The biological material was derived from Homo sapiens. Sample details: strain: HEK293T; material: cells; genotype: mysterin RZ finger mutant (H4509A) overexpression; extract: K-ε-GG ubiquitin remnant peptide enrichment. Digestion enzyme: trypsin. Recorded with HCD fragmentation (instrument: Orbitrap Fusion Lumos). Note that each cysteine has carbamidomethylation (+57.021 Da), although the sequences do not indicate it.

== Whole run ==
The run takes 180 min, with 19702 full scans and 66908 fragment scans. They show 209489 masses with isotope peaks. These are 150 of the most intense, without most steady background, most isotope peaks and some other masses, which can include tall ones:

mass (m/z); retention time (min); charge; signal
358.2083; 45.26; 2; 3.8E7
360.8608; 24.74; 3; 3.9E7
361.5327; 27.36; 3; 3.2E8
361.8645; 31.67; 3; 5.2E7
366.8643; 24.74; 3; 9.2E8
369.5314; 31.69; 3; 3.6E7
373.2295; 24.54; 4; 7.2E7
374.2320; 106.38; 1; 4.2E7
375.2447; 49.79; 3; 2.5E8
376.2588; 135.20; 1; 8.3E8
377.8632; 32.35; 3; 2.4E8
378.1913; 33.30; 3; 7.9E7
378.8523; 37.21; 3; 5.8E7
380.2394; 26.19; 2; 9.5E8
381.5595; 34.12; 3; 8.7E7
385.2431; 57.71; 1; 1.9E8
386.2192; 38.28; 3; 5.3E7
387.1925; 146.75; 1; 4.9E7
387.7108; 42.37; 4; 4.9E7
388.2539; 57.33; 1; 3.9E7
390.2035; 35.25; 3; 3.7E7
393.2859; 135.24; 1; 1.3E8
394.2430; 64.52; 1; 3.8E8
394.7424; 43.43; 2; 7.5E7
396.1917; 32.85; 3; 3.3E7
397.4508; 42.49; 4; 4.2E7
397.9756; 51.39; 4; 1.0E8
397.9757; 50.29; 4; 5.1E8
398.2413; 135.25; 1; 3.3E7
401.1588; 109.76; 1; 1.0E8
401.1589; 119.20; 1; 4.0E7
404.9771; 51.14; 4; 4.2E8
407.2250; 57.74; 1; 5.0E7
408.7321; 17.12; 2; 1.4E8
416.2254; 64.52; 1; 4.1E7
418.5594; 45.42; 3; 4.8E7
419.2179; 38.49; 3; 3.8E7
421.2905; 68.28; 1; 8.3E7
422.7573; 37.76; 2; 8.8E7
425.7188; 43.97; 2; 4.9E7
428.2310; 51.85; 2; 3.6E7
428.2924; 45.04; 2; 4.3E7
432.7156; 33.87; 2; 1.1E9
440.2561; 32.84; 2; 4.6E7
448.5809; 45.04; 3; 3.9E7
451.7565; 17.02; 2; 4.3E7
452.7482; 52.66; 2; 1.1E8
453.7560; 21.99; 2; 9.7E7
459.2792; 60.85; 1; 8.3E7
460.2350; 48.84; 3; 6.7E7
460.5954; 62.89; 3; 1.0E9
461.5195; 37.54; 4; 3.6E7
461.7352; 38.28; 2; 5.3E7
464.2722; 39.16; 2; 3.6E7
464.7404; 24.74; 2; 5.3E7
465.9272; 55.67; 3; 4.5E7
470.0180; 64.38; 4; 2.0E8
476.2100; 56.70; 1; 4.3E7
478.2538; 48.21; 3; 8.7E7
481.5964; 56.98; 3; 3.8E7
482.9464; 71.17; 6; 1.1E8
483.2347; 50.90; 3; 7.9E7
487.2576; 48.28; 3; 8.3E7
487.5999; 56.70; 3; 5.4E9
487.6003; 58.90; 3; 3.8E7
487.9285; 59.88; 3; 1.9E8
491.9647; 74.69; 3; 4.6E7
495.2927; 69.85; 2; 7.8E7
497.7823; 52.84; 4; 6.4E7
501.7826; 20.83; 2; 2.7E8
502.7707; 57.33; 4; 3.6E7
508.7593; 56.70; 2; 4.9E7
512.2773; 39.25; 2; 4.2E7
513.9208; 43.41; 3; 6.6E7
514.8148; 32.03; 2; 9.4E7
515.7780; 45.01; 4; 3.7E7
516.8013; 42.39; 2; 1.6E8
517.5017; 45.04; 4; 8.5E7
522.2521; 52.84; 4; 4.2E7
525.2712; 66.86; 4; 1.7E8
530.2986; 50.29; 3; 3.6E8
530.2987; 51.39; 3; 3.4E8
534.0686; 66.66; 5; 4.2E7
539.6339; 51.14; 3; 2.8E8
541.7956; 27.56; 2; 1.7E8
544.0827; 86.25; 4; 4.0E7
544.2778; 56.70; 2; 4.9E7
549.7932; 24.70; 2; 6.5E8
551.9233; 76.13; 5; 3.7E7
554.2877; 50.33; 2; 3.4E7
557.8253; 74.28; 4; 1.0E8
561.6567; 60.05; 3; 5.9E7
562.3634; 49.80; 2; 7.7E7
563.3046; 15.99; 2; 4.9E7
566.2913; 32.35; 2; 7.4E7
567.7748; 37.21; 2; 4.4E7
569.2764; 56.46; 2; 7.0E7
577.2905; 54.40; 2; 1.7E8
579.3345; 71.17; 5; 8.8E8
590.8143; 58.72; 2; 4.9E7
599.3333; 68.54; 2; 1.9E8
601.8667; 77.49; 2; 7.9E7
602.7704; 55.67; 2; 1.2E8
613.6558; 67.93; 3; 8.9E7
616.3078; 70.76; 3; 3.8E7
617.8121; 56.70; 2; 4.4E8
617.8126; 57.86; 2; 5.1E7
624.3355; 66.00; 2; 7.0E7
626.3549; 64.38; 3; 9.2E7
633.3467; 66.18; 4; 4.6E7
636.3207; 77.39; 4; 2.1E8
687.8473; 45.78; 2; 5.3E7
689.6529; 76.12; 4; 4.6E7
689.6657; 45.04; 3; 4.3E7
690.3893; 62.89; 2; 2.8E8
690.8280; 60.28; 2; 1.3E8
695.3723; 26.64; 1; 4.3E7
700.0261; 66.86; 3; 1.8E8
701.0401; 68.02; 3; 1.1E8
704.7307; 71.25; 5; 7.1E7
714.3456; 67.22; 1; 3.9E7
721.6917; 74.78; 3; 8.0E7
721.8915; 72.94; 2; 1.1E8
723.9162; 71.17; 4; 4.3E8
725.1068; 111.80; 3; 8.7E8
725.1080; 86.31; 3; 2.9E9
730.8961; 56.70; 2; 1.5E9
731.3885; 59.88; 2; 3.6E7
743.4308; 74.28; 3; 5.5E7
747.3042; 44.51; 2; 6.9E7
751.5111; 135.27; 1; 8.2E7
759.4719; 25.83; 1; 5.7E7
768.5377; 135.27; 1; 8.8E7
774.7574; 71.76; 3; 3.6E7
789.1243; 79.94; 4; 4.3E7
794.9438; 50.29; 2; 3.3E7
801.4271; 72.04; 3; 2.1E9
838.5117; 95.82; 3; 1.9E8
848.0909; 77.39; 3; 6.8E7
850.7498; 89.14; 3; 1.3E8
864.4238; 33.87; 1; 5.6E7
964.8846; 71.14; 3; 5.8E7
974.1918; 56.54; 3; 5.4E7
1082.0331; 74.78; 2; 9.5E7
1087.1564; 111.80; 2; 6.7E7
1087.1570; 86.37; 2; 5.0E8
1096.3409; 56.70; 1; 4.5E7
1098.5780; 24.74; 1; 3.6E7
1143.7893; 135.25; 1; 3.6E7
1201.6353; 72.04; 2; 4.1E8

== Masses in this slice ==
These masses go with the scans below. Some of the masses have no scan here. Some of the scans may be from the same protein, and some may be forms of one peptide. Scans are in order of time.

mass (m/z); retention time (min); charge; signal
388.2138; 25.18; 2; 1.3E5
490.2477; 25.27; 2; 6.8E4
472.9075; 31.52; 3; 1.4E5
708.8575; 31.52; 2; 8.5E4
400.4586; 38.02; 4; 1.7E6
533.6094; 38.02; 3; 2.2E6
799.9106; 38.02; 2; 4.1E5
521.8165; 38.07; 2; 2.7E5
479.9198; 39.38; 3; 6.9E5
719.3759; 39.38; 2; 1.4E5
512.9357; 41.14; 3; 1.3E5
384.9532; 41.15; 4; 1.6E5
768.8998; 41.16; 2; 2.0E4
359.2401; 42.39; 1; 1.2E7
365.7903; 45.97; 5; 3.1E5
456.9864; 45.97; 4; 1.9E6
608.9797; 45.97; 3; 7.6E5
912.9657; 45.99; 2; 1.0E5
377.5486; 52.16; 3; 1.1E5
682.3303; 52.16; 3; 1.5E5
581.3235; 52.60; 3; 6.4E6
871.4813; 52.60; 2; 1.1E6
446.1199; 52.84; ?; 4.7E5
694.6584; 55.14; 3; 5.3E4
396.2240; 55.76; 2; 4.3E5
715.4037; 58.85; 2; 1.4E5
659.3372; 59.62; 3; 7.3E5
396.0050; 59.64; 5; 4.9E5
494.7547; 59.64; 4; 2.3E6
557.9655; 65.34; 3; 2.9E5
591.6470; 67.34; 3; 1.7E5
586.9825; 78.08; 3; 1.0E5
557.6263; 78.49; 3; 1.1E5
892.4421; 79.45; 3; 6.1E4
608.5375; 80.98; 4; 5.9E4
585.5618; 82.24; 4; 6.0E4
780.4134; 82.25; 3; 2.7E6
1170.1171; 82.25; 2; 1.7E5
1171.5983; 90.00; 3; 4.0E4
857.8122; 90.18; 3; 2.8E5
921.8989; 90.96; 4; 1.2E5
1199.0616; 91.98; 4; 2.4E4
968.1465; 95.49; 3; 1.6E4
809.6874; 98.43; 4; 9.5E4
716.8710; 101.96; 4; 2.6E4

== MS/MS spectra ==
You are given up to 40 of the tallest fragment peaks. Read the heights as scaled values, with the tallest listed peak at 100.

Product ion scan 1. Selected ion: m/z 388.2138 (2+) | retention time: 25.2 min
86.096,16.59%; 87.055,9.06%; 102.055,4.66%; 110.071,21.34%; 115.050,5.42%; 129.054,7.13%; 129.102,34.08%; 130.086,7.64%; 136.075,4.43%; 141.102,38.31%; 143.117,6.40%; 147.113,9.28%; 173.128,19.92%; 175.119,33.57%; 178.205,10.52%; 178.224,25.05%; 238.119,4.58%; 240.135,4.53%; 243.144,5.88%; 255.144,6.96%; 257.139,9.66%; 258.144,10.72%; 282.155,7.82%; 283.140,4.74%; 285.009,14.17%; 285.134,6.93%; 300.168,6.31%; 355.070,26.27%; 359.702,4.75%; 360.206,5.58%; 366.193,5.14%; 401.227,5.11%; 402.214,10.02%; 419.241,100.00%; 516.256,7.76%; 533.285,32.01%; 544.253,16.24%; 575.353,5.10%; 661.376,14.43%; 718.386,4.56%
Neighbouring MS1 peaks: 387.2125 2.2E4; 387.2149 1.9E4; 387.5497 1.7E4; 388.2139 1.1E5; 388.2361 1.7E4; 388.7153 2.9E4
Ions assigned: no assignments
Proposed peptide: no reliable match

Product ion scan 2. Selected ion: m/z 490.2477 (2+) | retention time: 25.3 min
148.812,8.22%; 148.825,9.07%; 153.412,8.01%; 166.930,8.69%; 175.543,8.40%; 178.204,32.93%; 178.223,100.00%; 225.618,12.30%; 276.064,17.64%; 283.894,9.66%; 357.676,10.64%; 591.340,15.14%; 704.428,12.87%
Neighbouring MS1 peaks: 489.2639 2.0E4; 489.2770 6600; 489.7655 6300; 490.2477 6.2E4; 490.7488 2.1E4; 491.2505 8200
Ions assigned: b_2 (276.064) | y_4 (591.340) | y_5 (704.428)
Proposed peptide: CDLTTK[+114.0429]K - 80%; else CDLTTKK[+114.0429] - 5%
Source protein: Ras-related protein Rab-1A (RAB1A, P62820)

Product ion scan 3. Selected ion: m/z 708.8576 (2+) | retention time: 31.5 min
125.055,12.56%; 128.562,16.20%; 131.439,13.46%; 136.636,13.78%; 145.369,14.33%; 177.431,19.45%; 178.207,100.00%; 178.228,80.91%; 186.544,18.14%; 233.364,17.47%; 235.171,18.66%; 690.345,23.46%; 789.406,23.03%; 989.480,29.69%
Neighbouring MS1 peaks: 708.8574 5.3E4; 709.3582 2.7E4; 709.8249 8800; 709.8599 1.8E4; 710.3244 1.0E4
Ions assigned: y_9 (989.480) | y_6 (690.345) | y_7 (789.406)
Proposed peptide: GK[+114.0429]QAEVANQETK - 90%
Source protein: Non-histone chromosomal protein HMG-14 (HMGN1, P05114)

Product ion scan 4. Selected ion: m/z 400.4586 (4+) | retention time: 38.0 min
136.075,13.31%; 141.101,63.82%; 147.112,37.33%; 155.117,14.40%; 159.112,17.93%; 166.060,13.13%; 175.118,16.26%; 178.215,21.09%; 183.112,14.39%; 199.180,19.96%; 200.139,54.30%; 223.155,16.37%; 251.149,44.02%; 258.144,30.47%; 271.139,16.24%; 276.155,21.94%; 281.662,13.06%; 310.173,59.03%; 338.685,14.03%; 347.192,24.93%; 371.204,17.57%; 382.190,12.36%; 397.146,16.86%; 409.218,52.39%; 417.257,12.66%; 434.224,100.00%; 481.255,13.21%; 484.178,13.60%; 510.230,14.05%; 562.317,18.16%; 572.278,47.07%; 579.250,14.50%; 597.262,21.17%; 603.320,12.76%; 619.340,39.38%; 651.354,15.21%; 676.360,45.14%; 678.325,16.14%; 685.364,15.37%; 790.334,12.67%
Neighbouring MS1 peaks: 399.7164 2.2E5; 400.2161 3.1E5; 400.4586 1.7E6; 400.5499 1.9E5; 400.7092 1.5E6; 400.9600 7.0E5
Ions assigned: y_4 (434.224) | a_2 (200.139) | y_5 (676.360) | y_1 (147.112) | y_2-H2O (258.144) | y_3 (347.192) | y_2 (276.155) | internal-HGSD (397.146) | y_5^2 (338.685)
Proposed peptide: NIIHGSDSVK[+114.0429]SAEK - 90%
Source protein: Isoform 3 of Nucleoside diphosphate kinase B (NME2, P22392-2) (or a close relative)

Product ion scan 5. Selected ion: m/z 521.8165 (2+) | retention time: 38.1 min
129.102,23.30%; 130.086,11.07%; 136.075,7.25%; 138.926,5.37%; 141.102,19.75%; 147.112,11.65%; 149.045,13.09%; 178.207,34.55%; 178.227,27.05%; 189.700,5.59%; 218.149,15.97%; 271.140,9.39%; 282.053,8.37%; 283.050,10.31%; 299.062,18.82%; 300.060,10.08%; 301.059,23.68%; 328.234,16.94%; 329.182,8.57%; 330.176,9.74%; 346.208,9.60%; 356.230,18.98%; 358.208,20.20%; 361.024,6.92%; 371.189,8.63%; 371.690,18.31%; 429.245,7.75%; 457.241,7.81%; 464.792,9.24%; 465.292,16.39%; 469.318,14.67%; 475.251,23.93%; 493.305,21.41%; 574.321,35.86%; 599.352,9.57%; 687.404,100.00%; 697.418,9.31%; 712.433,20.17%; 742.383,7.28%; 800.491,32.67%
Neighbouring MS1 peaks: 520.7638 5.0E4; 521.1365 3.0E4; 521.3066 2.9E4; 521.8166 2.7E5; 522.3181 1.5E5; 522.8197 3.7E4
Ions assigned: y_6 (687.404) | y_5 (574.321) | y_7 (800.491) | y_1-H2O (129.102) | b_2 (356.230) | a_2 (328.234) | y_2 (218.149) | b_3 (469.318) | y_1 (147.112) | y_1-NH3 (130.086) | y_3 (346.208) | b_5 (697.418) | y_3-NH3 (329.182)
Proposed peptide: K[+114.0429]LLDLQAK - 99%
Source protein: Centromere protein I (CENPI, Q92674)

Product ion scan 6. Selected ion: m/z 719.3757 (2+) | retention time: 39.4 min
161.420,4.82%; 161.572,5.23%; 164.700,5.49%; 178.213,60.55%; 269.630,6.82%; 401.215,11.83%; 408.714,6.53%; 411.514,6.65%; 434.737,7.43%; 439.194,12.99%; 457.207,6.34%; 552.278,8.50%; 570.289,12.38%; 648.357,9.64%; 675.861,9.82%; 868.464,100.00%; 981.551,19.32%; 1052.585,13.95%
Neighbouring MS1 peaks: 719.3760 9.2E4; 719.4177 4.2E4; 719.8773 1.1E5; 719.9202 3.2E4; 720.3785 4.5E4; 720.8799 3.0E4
Ions assigned: y_6 (868.464) | y_7 (981.551) | y_8 (1052.585) | b_6-H2O (439.194) | b_7 (570.289) | y_3 (401.215) | y_12^2 (675.861) | b_7-H2O (552.278) | y_6^2 (434.737) | b_6 (457.207)
Proposed peptide: SPGGSALPK[+114.0429]QPER - 90%
Source protein: Transmembrane protein 127 (TMEM127, O75204)

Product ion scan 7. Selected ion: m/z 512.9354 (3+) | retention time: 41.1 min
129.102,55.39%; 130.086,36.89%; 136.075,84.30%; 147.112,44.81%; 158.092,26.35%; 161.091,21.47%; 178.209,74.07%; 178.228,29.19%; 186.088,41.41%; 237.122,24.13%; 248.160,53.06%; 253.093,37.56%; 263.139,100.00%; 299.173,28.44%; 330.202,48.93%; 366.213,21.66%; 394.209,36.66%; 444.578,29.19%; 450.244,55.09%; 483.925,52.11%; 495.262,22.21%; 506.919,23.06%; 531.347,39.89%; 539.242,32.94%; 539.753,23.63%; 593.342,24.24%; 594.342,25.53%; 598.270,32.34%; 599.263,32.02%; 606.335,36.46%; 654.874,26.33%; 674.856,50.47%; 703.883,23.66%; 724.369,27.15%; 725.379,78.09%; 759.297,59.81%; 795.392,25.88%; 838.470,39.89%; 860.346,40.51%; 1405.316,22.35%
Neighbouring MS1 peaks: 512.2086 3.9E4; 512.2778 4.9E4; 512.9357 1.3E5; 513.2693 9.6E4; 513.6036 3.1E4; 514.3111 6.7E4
Ions assigned: y_11^2 (725.379) | y_1-H2O (129.102) | y_2 (248.160) | y_11^3 (483.925) | y_10^2 (674.856) | y_3-NH3 (330.202) | y_1 (147.112) | y_5 (531.347) | y_1-NH3 (130.086) | y_9^2 (606.335) | b_8^2 (539.242) | a_2 (161.091)
Proposed peptide: STHDHWK[+114.0429]ALVTK - 99%
Source protein: Inorganic pyrophosphatase (PPA1, Q15181)

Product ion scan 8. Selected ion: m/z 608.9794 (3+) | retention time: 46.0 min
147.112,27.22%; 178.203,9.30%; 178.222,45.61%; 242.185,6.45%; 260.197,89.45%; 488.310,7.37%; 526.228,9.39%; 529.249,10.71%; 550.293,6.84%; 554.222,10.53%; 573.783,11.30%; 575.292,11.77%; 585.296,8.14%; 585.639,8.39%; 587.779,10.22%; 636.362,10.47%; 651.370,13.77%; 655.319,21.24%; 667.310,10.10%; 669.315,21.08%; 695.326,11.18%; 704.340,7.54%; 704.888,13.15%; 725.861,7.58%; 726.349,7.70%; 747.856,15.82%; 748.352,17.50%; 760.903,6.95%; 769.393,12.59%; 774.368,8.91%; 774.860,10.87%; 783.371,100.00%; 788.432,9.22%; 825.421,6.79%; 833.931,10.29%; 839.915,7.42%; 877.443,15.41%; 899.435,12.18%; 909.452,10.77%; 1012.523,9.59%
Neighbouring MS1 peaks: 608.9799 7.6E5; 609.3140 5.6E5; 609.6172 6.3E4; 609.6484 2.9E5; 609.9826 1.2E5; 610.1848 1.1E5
Ions assigned: b_12^2 (783.371) | y_2 (260.197) | y_1 (147.112) | b_10^2 (669.315) | y_13^2 (877.443) | y_5 (651.370) | y_10^2 (704.888) | b_12-NH3^2 (774.860) | b_7 (909.452) | b_5 (554.222) | y_9^2 (636.362) | y_12^2 (833.931) | b_9^2 (587.779) | b_6 (667.310) | a_5 (526.228) | y_6 (788.432) | b_12-H2O^2 (774.368) | b_11^2 (725.861) | b_13^2 (839.915) | y_4 (488.310) | y_11-NH3^2 (760.903) | y_12-NH3^2 (825.421) | y_2-H2O (242.185)
Proposed peptide: ASEEHLK[+114.0429]QHYIDLK - 99%
Source protein: Isoform 3 of Nucleoside diphosphate kinase B (NME2, P22392-2) (or a close relative)

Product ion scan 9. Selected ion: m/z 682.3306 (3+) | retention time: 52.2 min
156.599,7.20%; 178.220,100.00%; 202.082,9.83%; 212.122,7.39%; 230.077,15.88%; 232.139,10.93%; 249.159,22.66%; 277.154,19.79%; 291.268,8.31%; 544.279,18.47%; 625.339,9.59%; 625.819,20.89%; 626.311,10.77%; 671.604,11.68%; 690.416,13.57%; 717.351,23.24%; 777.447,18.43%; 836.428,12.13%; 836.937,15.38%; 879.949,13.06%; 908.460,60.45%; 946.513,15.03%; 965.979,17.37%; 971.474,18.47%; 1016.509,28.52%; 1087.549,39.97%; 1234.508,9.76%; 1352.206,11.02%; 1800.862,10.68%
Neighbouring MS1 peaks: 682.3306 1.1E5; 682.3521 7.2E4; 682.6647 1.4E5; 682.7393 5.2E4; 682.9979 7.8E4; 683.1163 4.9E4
Ions assigned: y_15^2 (908.460) | y_6 (777.447) | y_16^2 (965.979) | b_2 (230.077) | y_5 (690.416) | y_14^2 (879.949) | y_13^2 (836.428) | a_2 (202.082)
Proposed peptide: NDGSAERPYFMSSTLK[+114.0429]K - 70%; else NDGSAERPYFMSSTLKK[+114.0429] - 15%
Source protein: Choline transporter-like protein 2 (SLC44A2, Q8IWA5)

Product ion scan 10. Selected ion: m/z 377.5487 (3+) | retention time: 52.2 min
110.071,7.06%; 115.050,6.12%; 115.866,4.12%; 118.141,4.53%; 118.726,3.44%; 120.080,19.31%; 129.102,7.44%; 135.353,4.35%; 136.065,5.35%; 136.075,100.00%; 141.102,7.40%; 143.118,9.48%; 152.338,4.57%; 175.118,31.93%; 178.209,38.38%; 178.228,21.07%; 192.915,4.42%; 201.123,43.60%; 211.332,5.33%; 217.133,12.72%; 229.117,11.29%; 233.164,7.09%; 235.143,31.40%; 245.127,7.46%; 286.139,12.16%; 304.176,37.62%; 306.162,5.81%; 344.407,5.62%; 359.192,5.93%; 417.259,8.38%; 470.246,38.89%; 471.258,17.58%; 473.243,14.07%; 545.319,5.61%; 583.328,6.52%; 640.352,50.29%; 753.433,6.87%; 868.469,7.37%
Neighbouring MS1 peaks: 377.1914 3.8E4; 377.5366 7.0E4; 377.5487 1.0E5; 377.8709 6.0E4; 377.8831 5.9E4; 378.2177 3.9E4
Ions assigned: b_7-NH3^2 (470.246) | y_1 (175.118) | immonium F (120.080) | b_4 (473.243) | a_2 (217.133) | y_2 (417.259) | b_2 (245.127) | y_3 (545.319)
Proposed peptide: PFLDIQK[+114.0429]R - 98%
Source protein: NADH dehydrogenase [ubiquinone] iron-sulfur protein 5 (NDUFS5, O43920)

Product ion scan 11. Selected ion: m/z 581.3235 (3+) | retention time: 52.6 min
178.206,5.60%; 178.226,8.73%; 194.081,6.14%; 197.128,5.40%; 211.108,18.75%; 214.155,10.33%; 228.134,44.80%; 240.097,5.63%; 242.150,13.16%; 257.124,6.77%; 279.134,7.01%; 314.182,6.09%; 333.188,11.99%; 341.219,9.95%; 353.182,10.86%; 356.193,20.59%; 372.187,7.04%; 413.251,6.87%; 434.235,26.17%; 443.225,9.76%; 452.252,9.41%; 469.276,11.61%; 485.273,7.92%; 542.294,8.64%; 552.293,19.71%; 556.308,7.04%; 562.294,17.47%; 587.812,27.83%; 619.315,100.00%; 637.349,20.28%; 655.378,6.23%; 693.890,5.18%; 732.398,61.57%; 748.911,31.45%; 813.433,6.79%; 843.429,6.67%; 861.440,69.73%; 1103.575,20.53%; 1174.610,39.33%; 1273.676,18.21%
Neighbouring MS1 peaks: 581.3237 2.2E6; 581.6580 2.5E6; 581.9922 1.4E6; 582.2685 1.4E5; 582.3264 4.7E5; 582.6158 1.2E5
Ions assigned: y_6 (619.315) | y_8 (861.440) | y_7 (732.398) | b_2 (228.134) | y_10 (1174.610) | y_13-H2O^2 (748.911) | y_10^2 (587.812) | y_4 (434.235) | b_3 (356.193) | y_9 (1103.575) | y_11^2 (637.349) | y_9^2 (552.293) | b_2-NH3 (211.108) | y_11 (1273.676) | y_5 (562.294) | internal-QL (242.150) | y_3 (333.188) | b_4 (469.276) | internal-QL-CO (214.155) | internal-QLV (341.219) | internal-AK[+114.0429]E (443.225) | b_4-NH3 (452.252) | internal-VAK[+114.0429]E (542.294) | internal-K[+114.0429]EL (485.273) | internal-K[+114.0429]E (372.187) | internal-AK[+114.0429]EL (556.308) | internal-VAK[+114.0429] (413.251) | y_14-NH3^2 (813.433) | internal-QQ (257.124) | y_8-H2O (843.429) | internal-AK[+114.0429] (314.182) | y_12^2 (693.890)
Proposed peptide: VQQLVAK[+114.0429]ELGQTGTR - 99%
Source protein: Lipid droplet-regulating VLDL assembly factor AUP1 (AUP1, Q9Y679)

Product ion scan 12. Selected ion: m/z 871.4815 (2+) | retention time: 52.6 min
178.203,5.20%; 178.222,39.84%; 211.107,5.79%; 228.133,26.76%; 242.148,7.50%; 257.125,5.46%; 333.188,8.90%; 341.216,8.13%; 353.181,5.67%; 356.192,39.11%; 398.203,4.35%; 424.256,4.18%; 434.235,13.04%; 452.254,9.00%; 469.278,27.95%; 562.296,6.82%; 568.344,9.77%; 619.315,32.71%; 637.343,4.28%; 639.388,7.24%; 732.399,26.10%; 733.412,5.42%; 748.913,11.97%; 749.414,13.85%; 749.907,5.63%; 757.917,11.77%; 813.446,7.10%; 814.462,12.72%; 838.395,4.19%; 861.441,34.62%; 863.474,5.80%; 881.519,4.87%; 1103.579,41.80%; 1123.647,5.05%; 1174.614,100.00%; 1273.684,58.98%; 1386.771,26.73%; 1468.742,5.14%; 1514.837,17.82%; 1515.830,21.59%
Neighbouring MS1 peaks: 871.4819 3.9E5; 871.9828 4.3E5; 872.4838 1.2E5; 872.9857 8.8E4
Same neutral mass as scan 11, in a different charge state and at about the same time. The peaks in common include that scan's y_5, y_6, y_7, y_8, y_9, y_10, y_11 and y_11^2.
Ions assigned: y_10 (1174.614) | y_11 (1273.684) | y_9 (1103.579) | b_3 (356.192) | y_8 (861.441) | y_6 (619.315) | b_4 (469.278) | b_2 (228.133) | y_12 (1386.771) | y_7 (732.399) | y_13 iso1 (1515.830) | y_13 (1514.837) | y_13-H2O^2 iso1 (749.414) | y_4 (434.235) | y_13-H2O^2 (748.913) | y_13^2 (757.917) | b_5 (568.344) | b_4-NH3 (452.254) | y_3 (333.188) | internal-QLV (341.216) | internal-QL (242.148) | b_6 (639.388) | y_5 (562.296) | b_2-NH3 (211.107) | internal-QQ (257.125) | b_9 (1123.647) | b_7 (881.519) | y_11^2 (637.343)
Proposed peptide: VQQLVAK[+114.0429]ELGQTGTR - 99%
Source protein: Lipid droplet-regulating VLDL assembly factor AUP1 (AUP1, Q9Y679)

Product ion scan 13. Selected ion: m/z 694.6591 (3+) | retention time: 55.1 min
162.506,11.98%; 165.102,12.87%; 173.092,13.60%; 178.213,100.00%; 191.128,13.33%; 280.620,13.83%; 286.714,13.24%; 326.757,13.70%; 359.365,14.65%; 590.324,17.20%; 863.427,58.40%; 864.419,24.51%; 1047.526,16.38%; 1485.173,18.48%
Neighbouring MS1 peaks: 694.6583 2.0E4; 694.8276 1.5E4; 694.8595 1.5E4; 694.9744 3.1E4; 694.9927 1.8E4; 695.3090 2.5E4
Ions assigned: y_8 (863.427) | y_5 (590.324) | y_10 (1047.526) | a_2 (173.092)
Proposed peptide: EAMNSICQTALSADGK[+114.0429]GSK - 55%
Source protein: ORC ubiquitin ligase 1 (OBI1, Q5W0B1), if the peptide is right

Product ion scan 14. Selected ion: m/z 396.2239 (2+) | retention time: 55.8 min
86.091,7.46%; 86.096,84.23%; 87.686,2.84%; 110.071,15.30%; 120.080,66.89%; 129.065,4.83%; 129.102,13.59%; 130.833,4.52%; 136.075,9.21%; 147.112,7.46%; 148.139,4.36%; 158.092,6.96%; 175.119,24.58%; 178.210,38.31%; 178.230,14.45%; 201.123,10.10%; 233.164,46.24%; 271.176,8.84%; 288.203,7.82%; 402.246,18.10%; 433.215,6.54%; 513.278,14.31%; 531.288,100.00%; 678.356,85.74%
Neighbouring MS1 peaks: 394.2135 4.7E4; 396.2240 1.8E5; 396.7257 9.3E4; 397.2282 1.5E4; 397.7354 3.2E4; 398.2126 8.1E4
Ions assigned: no assignments
Proposed peptide: none found

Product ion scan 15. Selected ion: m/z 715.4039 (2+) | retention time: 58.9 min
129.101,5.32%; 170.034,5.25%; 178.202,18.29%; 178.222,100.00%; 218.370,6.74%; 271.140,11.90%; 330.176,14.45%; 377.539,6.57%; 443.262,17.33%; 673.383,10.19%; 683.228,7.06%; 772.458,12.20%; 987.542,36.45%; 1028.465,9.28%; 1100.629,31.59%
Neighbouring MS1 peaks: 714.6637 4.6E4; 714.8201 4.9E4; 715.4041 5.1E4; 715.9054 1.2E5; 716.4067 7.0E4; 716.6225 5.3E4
Ions assigned: y_9 (987.542) | y_10 (1100.629) | b_3 (443.262) | b_2 (330.176) | y_7 (772.458) | y_6 (673.383) | y_1-H2O (129.101)
Proposed peptide: SK[+114.0429]ISQVLGNEIK - 90%
Source protein: Tumor protein p53-inducible protein 11 (TP53I11, O14683)

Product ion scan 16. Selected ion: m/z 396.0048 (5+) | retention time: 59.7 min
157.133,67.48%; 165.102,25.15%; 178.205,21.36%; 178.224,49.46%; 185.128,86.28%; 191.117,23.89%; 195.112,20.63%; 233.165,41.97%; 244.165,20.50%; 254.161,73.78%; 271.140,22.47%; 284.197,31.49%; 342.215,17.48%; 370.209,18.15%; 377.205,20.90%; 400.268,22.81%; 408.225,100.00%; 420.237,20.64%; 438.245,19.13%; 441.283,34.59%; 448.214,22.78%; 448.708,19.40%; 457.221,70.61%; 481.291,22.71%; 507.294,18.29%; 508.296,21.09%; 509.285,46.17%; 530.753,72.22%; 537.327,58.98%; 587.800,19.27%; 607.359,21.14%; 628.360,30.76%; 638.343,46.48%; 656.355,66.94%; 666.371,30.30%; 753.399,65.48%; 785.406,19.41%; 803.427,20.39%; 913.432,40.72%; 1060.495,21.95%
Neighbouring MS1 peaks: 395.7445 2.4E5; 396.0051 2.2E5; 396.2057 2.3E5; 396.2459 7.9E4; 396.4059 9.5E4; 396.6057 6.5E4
Ions assigned: b_2 (254.161) | y_8^2 (530.753) | y_7^2 (457.221) | b_6 (656.355) | y_6 (753.399) | y_4 (537.327) | b_6-H2O (638.343) | b_5 (509.285) | y_7 (913.432) | a_6 (628.360) | y_5 (666.371) | y_3 (400.268) | y_7-H2O^2 (448.214) | a_5 (481.291) | y_8 (1060.495) | y_6^2 (377.205) | b_4-H2O (420.237) | internal-PP (195.112) | y_2 (244.165) | b_7 (803.427) | b_7-H2O (785.406) | y_7-NH3^2 (448.708) | b_4 (438.245)
Proposed peptide: RPPSAFFLFCSEHRPK - 99%
Source protein: High mobility group protein B2 (HMGB2, P26583)

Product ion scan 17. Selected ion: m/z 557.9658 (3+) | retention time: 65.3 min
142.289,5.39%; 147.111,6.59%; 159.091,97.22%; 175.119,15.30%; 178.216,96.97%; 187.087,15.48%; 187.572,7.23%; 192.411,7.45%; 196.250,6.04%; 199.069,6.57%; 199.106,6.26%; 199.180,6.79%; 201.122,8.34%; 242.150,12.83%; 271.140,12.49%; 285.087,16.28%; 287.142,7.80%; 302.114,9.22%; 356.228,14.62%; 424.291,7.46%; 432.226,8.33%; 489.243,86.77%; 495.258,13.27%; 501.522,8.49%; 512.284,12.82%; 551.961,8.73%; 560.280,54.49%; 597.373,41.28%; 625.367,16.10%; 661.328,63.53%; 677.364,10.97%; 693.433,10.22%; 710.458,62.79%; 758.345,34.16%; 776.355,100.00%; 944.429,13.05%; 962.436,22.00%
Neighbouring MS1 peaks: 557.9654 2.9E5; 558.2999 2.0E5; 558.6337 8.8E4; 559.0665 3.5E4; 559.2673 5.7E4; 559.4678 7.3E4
Ions assigned: y_7 (776.355) | immonium W (159.091) | y_4 (489.243) | y_6 (661.328) | b_5 (710.458) | y_5 (560.280) | b_4 (597.373) | y_7-H2O (758.345) | y_8 (962.436) | y_1 (175.119) | b_2 (356.228) | y_8-H2O (944.429) | internal-LQ (242.150) | b_5-NH3 (693.433) | internal-WD (302.114) | parent-H2O^3 (551.961) | y_3 (432.226)
Proposed peptide: IK[+114.0429]LQIWDTAGQER - 80%; else IK[+114.0429]LQLWDTAGQER - 10%; else IK[+114.0429]IQLWDTAGQER - 5%
Source protein: Ras-related protein Rab-1A (RAB1A, P62820) (or a close relative)

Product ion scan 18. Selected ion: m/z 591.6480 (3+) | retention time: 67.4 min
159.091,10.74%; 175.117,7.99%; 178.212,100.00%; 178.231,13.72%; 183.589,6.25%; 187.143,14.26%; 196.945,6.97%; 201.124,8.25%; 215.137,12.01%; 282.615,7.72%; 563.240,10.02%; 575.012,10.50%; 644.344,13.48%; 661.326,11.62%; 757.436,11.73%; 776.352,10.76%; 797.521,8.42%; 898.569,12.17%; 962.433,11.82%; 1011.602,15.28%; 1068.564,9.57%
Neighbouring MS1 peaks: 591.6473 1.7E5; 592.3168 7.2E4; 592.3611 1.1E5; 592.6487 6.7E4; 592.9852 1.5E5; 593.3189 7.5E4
Ions assigned: a_2 (187.143) | b_2 (215.137) | y_8 (962.433) | y_6 (661.326) | y_7 (776.352) | immonium W (159.091) | y_1 (175.117)
Proposed peptide: TIK[+114.0429]LQIWDTAGQER - 90%
Source protein: Ras-related protein Rab-1A (RAB1A, P62820) (or a close relative)

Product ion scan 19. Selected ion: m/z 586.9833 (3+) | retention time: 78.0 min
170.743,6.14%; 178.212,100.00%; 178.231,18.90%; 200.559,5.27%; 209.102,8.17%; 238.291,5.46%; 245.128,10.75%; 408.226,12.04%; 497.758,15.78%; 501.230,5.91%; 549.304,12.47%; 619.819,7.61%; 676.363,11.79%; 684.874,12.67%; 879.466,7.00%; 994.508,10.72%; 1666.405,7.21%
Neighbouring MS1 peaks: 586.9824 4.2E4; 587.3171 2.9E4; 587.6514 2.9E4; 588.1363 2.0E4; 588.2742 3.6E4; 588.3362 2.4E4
Ions assigned: b_9^2 (497.758) | y_2 (408.226) | b_12^2 (676.363) | b_9 (994.508) | b_2 (209.102) | b_11^2 (619.819)
Proposed peptide: HANAKPFEVPFLK[+114.0429]F - 90%
Source protein: ADP-sugar pyrophosphatase (NUDT5, Q9UKK9)

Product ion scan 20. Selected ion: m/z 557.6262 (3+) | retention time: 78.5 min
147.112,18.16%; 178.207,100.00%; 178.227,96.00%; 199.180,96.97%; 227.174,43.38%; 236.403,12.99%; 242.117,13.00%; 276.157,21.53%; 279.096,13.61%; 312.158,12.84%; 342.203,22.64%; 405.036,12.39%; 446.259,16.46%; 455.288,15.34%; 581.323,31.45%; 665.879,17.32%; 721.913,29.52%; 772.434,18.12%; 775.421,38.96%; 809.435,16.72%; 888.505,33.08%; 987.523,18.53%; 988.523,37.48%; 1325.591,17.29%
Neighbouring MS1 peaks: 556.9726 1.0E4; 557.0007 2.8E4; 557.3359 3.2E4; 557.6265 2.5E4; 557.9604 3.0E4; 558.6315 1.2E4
Ions assigned: y_5 (581.323) | y_1 (147.112) | y_7 (809.435) | b_2 (279.096)
Proposed peptide: YDEIVK[+114.0429]EVSAYIK - 90%
Source protein: Elongation factor 1-alpha 2 (EEF1A2, Q05639)

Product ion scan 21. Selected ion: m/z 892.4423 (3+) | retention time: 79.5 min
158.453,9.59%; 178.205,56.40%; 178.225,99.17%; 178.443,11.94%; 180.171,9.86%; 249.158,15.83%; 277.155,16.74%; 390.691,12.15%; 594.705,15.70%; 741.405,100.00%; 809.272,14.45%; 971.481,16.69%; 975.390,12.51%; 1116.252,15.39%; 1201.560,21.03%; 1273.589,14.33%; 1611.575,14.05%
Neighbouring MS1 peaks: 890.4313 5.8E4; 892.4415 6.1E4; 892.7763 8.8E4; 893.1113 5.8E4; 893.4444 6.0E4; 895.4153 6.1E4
Ions assigned: y_7 (741.405) | b_2 (277.155) | y_17^2 (971.481) | a_2 (249.158)
Proposed peptide: YLEGSIAPEDK[+114.0429]GSCSLLPGPPFAR - 60%
Source protein: Peroxisomal ATPase PEX6 (PEX6, Q13608), if the peptide is right

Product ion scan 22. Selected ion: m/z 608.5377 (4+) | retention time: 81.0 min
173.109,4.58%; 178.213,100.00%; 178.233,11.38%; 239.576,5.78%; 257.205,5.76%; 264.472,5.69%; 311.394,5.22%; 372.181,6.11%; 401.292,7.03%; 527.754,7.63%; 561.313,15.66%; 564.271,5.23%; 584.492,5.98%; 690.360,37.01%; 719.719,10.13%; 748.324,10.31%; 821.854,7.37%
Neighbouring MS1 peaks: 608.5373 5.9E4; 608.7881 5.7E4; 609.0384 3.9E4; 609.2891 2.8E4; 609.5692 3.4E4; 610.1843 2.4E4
Ions assigned: y_5 (690.360) | y_4 (561.313) | b_11^2 (748.324) | b_12^2 (821.854) | y_3 (401.292)
Proposed peptide: AEK[+114.0429]ECKIEYDDFVECLLR - 45%; else AEKECK[+114.0429]IEYDDFVECLLR - 45%
Source protein: NADH dehydrogenase [ubiquinone] iron-sulfur protein 5 (NDUFS5, O43920)

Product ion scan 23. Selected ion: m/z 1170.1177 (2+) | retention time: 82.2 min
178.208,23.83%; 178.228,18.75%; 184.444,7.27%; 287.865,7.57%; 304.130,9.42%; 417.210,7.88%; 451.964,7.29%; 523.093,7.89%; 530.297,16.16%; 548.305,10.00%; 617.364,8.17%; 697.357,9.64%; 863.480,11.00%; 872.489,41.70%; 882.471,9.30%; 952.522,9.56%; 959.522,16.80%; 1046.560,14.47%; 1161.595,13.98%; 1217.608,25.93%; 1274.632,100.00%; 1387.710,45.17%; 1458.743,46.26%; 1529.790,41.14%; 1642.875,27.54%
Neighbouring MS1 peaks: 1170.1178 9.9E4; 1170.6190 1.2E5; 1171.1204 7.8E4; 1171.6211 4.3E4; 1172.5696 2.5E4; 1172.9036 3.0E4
Ions assigned: y_12 (1274.632) | y_14 (1458.743) | y_13 (1387.710) | y_7 (872.489) | y_15 (1529.790) | y_16 (1642.875) | y_11 (1217.608) | y_8 (959.522) | y_9 (1046.560) | parent-NH3^2 (1161.595) | b_8-H2O (863.480) | b_6 (697.357) | b_9 (952.522) | y_4 (617.364)
Proposed peptide: YVASYLLAALGGNSSPSAK[+114.0429]DIK - 90%
Source protein: Large ribosomal subunit protein P2 (RPLP2, P05387)

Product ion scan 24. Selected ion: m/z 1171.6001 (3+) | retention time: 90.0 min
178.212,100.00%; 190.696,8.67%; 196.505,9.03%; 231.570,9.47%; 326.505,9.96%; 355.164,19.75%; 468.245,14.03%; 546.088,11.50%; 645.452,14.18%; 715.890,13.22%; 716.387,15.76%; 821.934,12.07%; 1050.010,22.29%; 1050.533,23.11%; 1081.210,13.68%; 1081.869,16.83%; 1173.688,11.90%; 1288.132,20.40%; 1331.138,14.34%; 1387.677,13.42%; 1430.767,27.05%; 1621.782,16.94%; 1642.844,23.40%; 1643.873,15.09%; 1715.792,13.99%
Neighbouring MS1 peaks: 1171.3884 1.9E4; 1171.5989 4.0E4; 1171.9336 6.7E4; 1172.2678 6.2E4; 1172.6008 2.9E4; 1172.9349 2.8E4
Ions assigned: y_12 (1430.767) | y_14 (1642.844) | y_19^2 (1050.010) | internal-PEQ (355.164) | y_12^2 iso1 (716.387) | y_25^2 (1331.138) | internal-IPEQ (468.245) | y_30^3 (1081.210) | y_26^2 (1387.677) | y_12^2 (715.890) | y_14^2 (821.934) | y_10 (1173.688)
Proposed peptide: SAIPEQIISSTLSSPSSNAPDPCAKETVLSALK[+114.0429] - 50%; else SAIPEQIISSTLSSPSSNAPDPCAK[+114.0429]ETVLSALK - 10%
Source protein: Nuclear envelope pore membrane protein POM 121 (POM121, Q96HA1) (or a close relative), if the peptide is right

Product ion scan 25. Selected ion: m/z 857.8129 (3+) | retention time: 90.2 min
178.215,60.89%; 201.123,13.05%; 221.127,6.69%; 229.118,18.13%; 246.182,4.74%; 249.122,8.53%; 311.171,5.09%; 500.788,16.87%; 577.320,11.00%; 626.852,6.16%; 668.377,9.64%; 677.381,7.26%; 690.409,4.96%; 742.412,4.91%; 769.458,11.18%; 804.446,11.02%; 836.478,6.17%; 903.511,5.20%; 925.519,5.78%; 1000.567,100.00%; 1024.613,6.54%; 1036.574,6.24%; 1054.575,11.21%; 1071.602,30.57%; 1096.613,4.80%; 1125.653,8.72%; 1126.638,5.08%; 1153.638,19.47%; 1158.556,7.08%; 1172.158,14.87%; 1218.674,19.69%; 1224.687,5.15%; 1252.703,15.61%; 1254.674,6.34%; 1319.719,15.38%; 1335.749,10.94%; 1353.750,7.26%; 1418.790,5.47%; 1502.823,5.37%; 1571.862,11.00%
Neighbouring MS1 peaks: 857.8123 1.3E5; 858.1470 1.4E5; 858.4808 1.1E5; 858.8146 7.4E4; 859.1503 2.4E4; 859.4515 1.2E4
Ions assigned: y_9 (1000.567) | y_10 (1071.602) | y_11 (1218.674) | b_11 (1153.638) | b_2 (229.118) | y_9^2 (500.788) | b_12 (1252.703) | y_12 (1319.719) | y_22^2 (1172.158) | a_2 (201.123) | b_10 (1054.575) | b_7 (769.458) | y_7 (804.446) | y_5 (577.320) | b_15 (1571.862) | b_13-H2O (1335.749) | b_13-H2O^2 (668.377) | internal-TF (249.122) | b_13^2 (677.381) | b_13 (1353.750) | internal-TF-CO (221.127) | y_19^2 (1036.574) | b_12^2 (626.852) | y_13 (1418.790) | y_8 (903.511) | internal-PVN (311.171) | y_6 (690.409) | b_14-NH3^2 (742.412) | y_2 (246.182)
Proposed peptide: VETGILRPGMVVTFAPVNITTEVK - 99%
Source protein: Elongation factor 1-alpha 2 (EEF1A2, Q05639)

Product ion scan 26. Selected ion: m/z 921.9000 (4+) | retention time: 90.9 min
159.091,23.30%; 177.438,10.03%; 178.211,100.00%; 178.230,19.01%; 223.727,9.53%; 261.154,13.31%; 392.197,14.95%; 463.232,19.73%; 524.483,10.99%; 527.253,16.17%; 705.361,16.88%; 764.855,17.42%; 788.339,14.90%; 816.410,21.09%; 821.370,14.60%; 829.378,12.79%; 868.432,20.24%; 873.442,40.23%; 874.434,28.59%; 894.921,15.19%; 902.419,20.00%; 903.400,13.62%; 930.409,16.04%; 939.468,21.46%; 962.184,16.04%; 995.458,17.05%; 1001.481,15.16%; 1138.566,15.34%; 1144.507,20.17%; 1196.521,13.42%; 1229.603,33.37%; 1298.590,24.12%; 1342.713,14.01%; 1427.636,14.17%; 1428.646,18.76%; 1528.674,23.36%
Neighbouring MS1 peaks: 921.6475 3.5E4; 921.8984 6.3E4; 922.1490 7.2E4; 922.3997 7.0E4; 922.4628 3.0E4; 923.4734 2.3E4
Ions assigned: no assignments
Proposed peptide: no peptide assigned

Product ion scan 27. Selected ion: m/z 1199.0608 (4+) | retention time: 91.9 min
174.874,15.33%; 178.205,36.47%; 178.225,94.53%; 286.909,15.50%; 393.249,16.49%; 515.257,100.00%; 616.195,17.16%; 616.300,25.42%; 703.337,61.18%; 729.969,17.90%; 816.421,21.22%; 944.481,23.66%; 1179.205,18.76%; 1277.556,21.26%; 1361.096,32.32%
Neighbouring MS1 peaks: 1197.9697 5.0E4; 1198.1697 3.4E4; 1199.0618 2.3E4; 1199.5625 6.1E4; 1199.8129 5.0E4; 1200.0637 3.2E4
Ions assigned: y_4 (515.257) | y_6 (703.337) | y_5 (616.300) | y_8 (944.481) | y_7 (816.421)
Proposed peptide: EWGNK[+114.0429]PSDCVPYKDEELYDLPAPCTPLSLSCLQLSTPENR - 40%; else EWGNKPSDCVPYK[+114.0429]DEELYDLPAPCTPLSLSCLQLSTPENR - 20%
Source protein: ORC ubiquitin ligase 1 (OBI1, Q5W0B1), if the peptide is right

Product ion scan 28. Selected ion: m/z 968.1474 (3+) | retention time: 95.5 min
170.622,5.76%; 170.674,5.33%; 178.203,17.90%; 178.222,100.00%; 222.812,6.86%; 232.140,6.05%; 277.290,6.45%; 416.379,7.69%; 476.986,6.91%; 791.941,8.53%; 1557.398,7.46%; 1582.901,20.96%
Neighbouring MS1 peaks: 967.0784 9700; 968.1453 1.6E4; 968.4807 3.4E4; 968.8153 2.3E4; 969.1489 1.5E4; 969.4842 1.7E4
Ions assigned: y_13 (1582.901) | y_13^2 (791.941)
Proposed peptide: QQADFDDLCNLPELTEGNLLK[+114.0429]NLK - 50%; else QQADFDDLCNLPELTEGNLLKNLK[+114.0429] - 10%
Source protein: Unconventional myosin-IXb (MYO9B, Q13459), if the peptide is right

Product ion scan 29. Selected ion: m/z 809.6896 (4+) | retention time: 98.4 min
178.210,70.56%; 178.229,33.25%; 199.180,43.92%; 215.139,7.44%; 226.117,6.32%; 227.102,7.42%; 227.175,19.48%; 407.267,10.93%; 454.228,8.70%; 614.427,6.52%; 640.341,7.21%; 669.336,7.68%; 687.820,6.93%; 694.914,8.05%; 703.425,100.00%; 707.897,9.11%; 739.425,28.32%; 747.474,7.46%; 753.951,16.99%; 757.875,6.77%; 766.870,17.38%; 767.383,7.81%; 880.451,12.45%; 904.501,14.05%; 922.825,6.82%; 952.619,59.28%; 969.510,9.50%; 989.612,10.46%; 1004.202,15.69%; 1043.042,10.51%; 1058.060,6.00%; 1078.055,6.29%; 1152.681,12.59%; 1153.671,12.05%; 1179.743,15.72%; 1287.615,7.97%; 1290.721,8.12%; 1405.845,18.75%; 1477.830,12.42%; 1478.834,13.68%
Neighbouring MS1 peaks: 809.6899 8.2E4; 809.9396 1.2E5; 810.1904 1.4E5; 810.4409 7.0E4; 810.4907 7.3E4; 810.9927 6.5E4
Ions assigned: a_2 (199.180) | y_11^2 (739.425) | b_2 (227.175) | y_11 iso1 (1478.834) | y_8 (1152.681) | y_11 (1477.830) | y_3 (407.267) | y_7 (989.612) | y_6 (747.474)
Proposed peptide: LLGTSADVDIHHLASLDPEVYK[+114.0429]NLLFLK - 60%
Source protein: Ubiquitin-protein ligase E3C (UBE3C, Q15386), if the peptide is right
Likely also present: ITPENLPQILLQLK/2 at m/z 810.49, with b_2 (215.139) | y_5 (614.427) | y_8 (952.619) | y_10 (1179.743) | y_12 (1405.845)

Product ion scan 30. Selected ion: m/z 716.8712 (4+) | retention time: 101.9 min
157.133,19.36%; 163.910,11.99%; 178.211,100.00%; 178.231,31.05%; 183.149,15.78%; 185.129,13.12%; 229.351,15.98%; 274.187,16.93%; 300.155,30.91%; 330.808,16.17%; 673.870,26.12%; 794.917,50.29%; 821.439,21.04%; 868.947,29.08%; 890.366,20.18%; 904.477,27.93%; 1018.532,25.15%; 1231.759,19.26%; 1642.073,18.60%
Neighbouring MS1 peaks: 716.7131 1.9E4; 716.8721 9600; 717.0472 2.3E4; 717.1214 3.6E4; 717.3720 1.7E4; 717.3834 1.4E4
Ions assigned: no assignments
Proposed peptide: not identified

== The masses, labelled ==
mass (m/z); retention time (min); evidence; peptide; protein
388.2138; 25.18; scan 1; not assigned; -
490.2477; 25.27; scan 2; CDLTTK[+114.0429]K (site uncertain); RAB1A
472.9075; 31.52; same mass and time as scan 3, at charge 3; GK[+114.0429]QAEVANQETK; HMGN1
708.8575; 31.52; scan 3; GK[+114.0429]QAEVANQETK; HMGN1
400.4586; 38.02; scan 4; NIIHGSDSVK[+114.0429]SAEK; NME2 (or a close relative)
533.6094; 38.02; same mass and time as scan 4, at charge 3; NIIHGSDSVK[+114.0429]SAEK; NME2 (or a close relative)
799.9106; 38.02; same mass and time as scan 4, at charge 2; NIIHGSDSVK[+114.0429]SAEK; NME2 (or a close relative)
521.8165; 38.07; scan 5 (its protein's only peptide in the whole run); K[+114.0429]LLDLQAK; CENPI (rests on one peptide)
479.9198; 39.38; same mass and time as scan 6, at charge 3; SPGGSALPK[+114.0429]QPER; TMEM127
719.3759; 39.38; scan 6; SPGGSALPK[+114.0429]QPER; TMEM127
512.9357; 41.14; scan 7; STHDHWK[+114.0429]ALVTK; PPA1
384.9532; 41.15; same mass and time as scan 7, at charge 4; STHDHWK[+114.0429]ALVTK; PPA1
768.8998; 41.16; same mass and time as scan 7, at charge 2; STHDHWK[+114.0429]ALVTK; PPA1
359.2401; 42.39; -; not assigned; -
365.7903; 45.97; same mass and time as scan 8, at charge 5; ASEEHLK[+114.0429]QHYIDLK; NME2 (or a close relative)
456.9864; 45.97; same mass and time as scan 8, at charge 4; ASEEHLK[+114.0429]QHYIDLK; NME2 (or a close relative)
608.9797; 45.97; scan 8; ASEEHLK[+114.0429]QHYIDLK; NME2 (or a close relative)
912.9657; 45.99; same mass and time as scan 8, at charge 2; ASEEHLK[+114.0429]QHYIDLK; NME2 (or a close relative)
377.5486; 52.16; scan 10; PFLDIQK[+114.0429]R; NDUFS5
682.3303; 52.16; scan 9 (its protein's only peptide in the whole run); NDGSAERPYFMSSTLK[+114.0429]K (site uncertain); SLC44A2 (rests on one peptide)
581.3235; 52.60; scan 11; VQQLVAK[+114.0429]ELGQTGTR; AUP1
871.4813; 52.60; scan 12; VQQLVAK[+114.0429]ELGQTGTR; AUP1
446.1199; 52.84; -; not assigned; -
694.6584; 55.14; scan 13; EAMNSICQTALSADGK[+114.0429]GSK (uncertain); OBI1, if the peptide is right
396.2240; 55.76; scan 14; not assigned; -
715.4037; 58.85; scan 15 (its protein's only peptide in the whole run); SK[+114.0429]ISQVLGNEIK; TP53I11 (rests on one peptide)
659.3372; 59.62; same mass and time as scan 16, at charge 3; RPPSAFFLFCSEHRPK; HMGB2
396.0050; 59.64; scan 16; RPPSAFFLFCSEHRPK; HMGB2
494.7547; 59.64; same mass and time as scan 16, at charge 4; RPPSAFFLFCSEHRPK; HMGB2
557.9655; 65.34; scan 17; IK[+114.0429]LQIWDTAGQER (I or L uncertain); RAB1A (or a close relative)
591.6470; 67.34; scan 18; TIK[+114.0429]LQIWDTAGQER; RAB1A (or a close relative)
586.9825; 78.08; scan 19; HANAKPFEVPFLK[+114.0429]F; NUDT5
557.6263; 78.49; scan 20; YDEIVK[+114.0429]EVSAYIK; EEF1A2
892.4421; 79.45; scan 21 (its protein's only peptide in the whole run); YLEGSIAPEDK[+114.0429]GSCSLLPGPPFAR (uncertain); PEX6, if the peptide is right (rests on one peptide)
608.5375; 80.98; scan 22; AEK[+114.0429]ECKIEYDDFVECLLR (site uncertain); NDUFS5
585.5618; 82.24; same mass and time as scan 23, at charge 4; YVASYLLAALGGNSSPSAK[+114.0429]DIK; RPLP2
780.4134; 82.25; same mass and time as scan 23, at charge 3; YVASYLLAALGGNSSPSAK[+114.0429]DIK; RPLP2
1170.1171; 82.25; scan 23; YVASYLLAALGGNSSPSAK[+114.0429]DIK; RPLP2
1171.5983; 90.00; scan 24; SAIPEQIISSTLSSPSSNAPDPCAKETVLSALK[+114.0429] (only a guess); POM121 (or a close relative), if the peptide is right
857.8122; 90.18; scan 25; VETGILRPGMVVTFAPVNITTEVK; EEF1A2
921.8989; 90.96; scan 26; not assigned; -
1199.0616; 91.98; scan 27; EWGNK[+114.0429]PSDCVPYKDEELYDLPAPCTPLSLSCLQLSTPENR (only a guess); OBI1, if the peptide is right
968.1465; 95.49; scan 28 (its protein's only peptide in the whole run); QQADFDDLCNLPELTEGNLLK[+114.0429]NLK (only a guess); MYO9B, if the peptide is right (rests on one peptide)
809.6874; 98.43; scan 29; LLGTSADVDIHHLASLDPEVYK[+114.0429]NLLFLK (uncertain); UBE3C, if the peptide is right
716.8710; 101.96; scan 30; not assigned; -

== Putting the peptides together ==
- Scans 2, 17 and 18: 3 peptides of Ras-related protein Rab-1A (RAB1A, P62820). These scans cover residues 59-72 and 126-132 of its 205 residues. 2 of the peptides could also come from a close relative.
- Scans 4 and 8: 2 peptides of Isoform 3 of Nucleoside diphosphate kinase B (NME2, P22392-2). These scans cover residues 158-171 and 230-243 of its 267 residues. Each could also come from a close relative.
- Scans 10 and 22: 2 peptides of NADH dehydrogenase [ubiquinone] iron-sulfur protein 5 (NDUFS5, O43920). These scans cover residues 2-9 and 52-69 of its 106 residues.
- Scans 20 and 25: 2 peptides of Elongation factor 1-alpha 2 (EEF1A2, Q05639). These scans cover residues 167-179 and 267-290 of its 463 residues.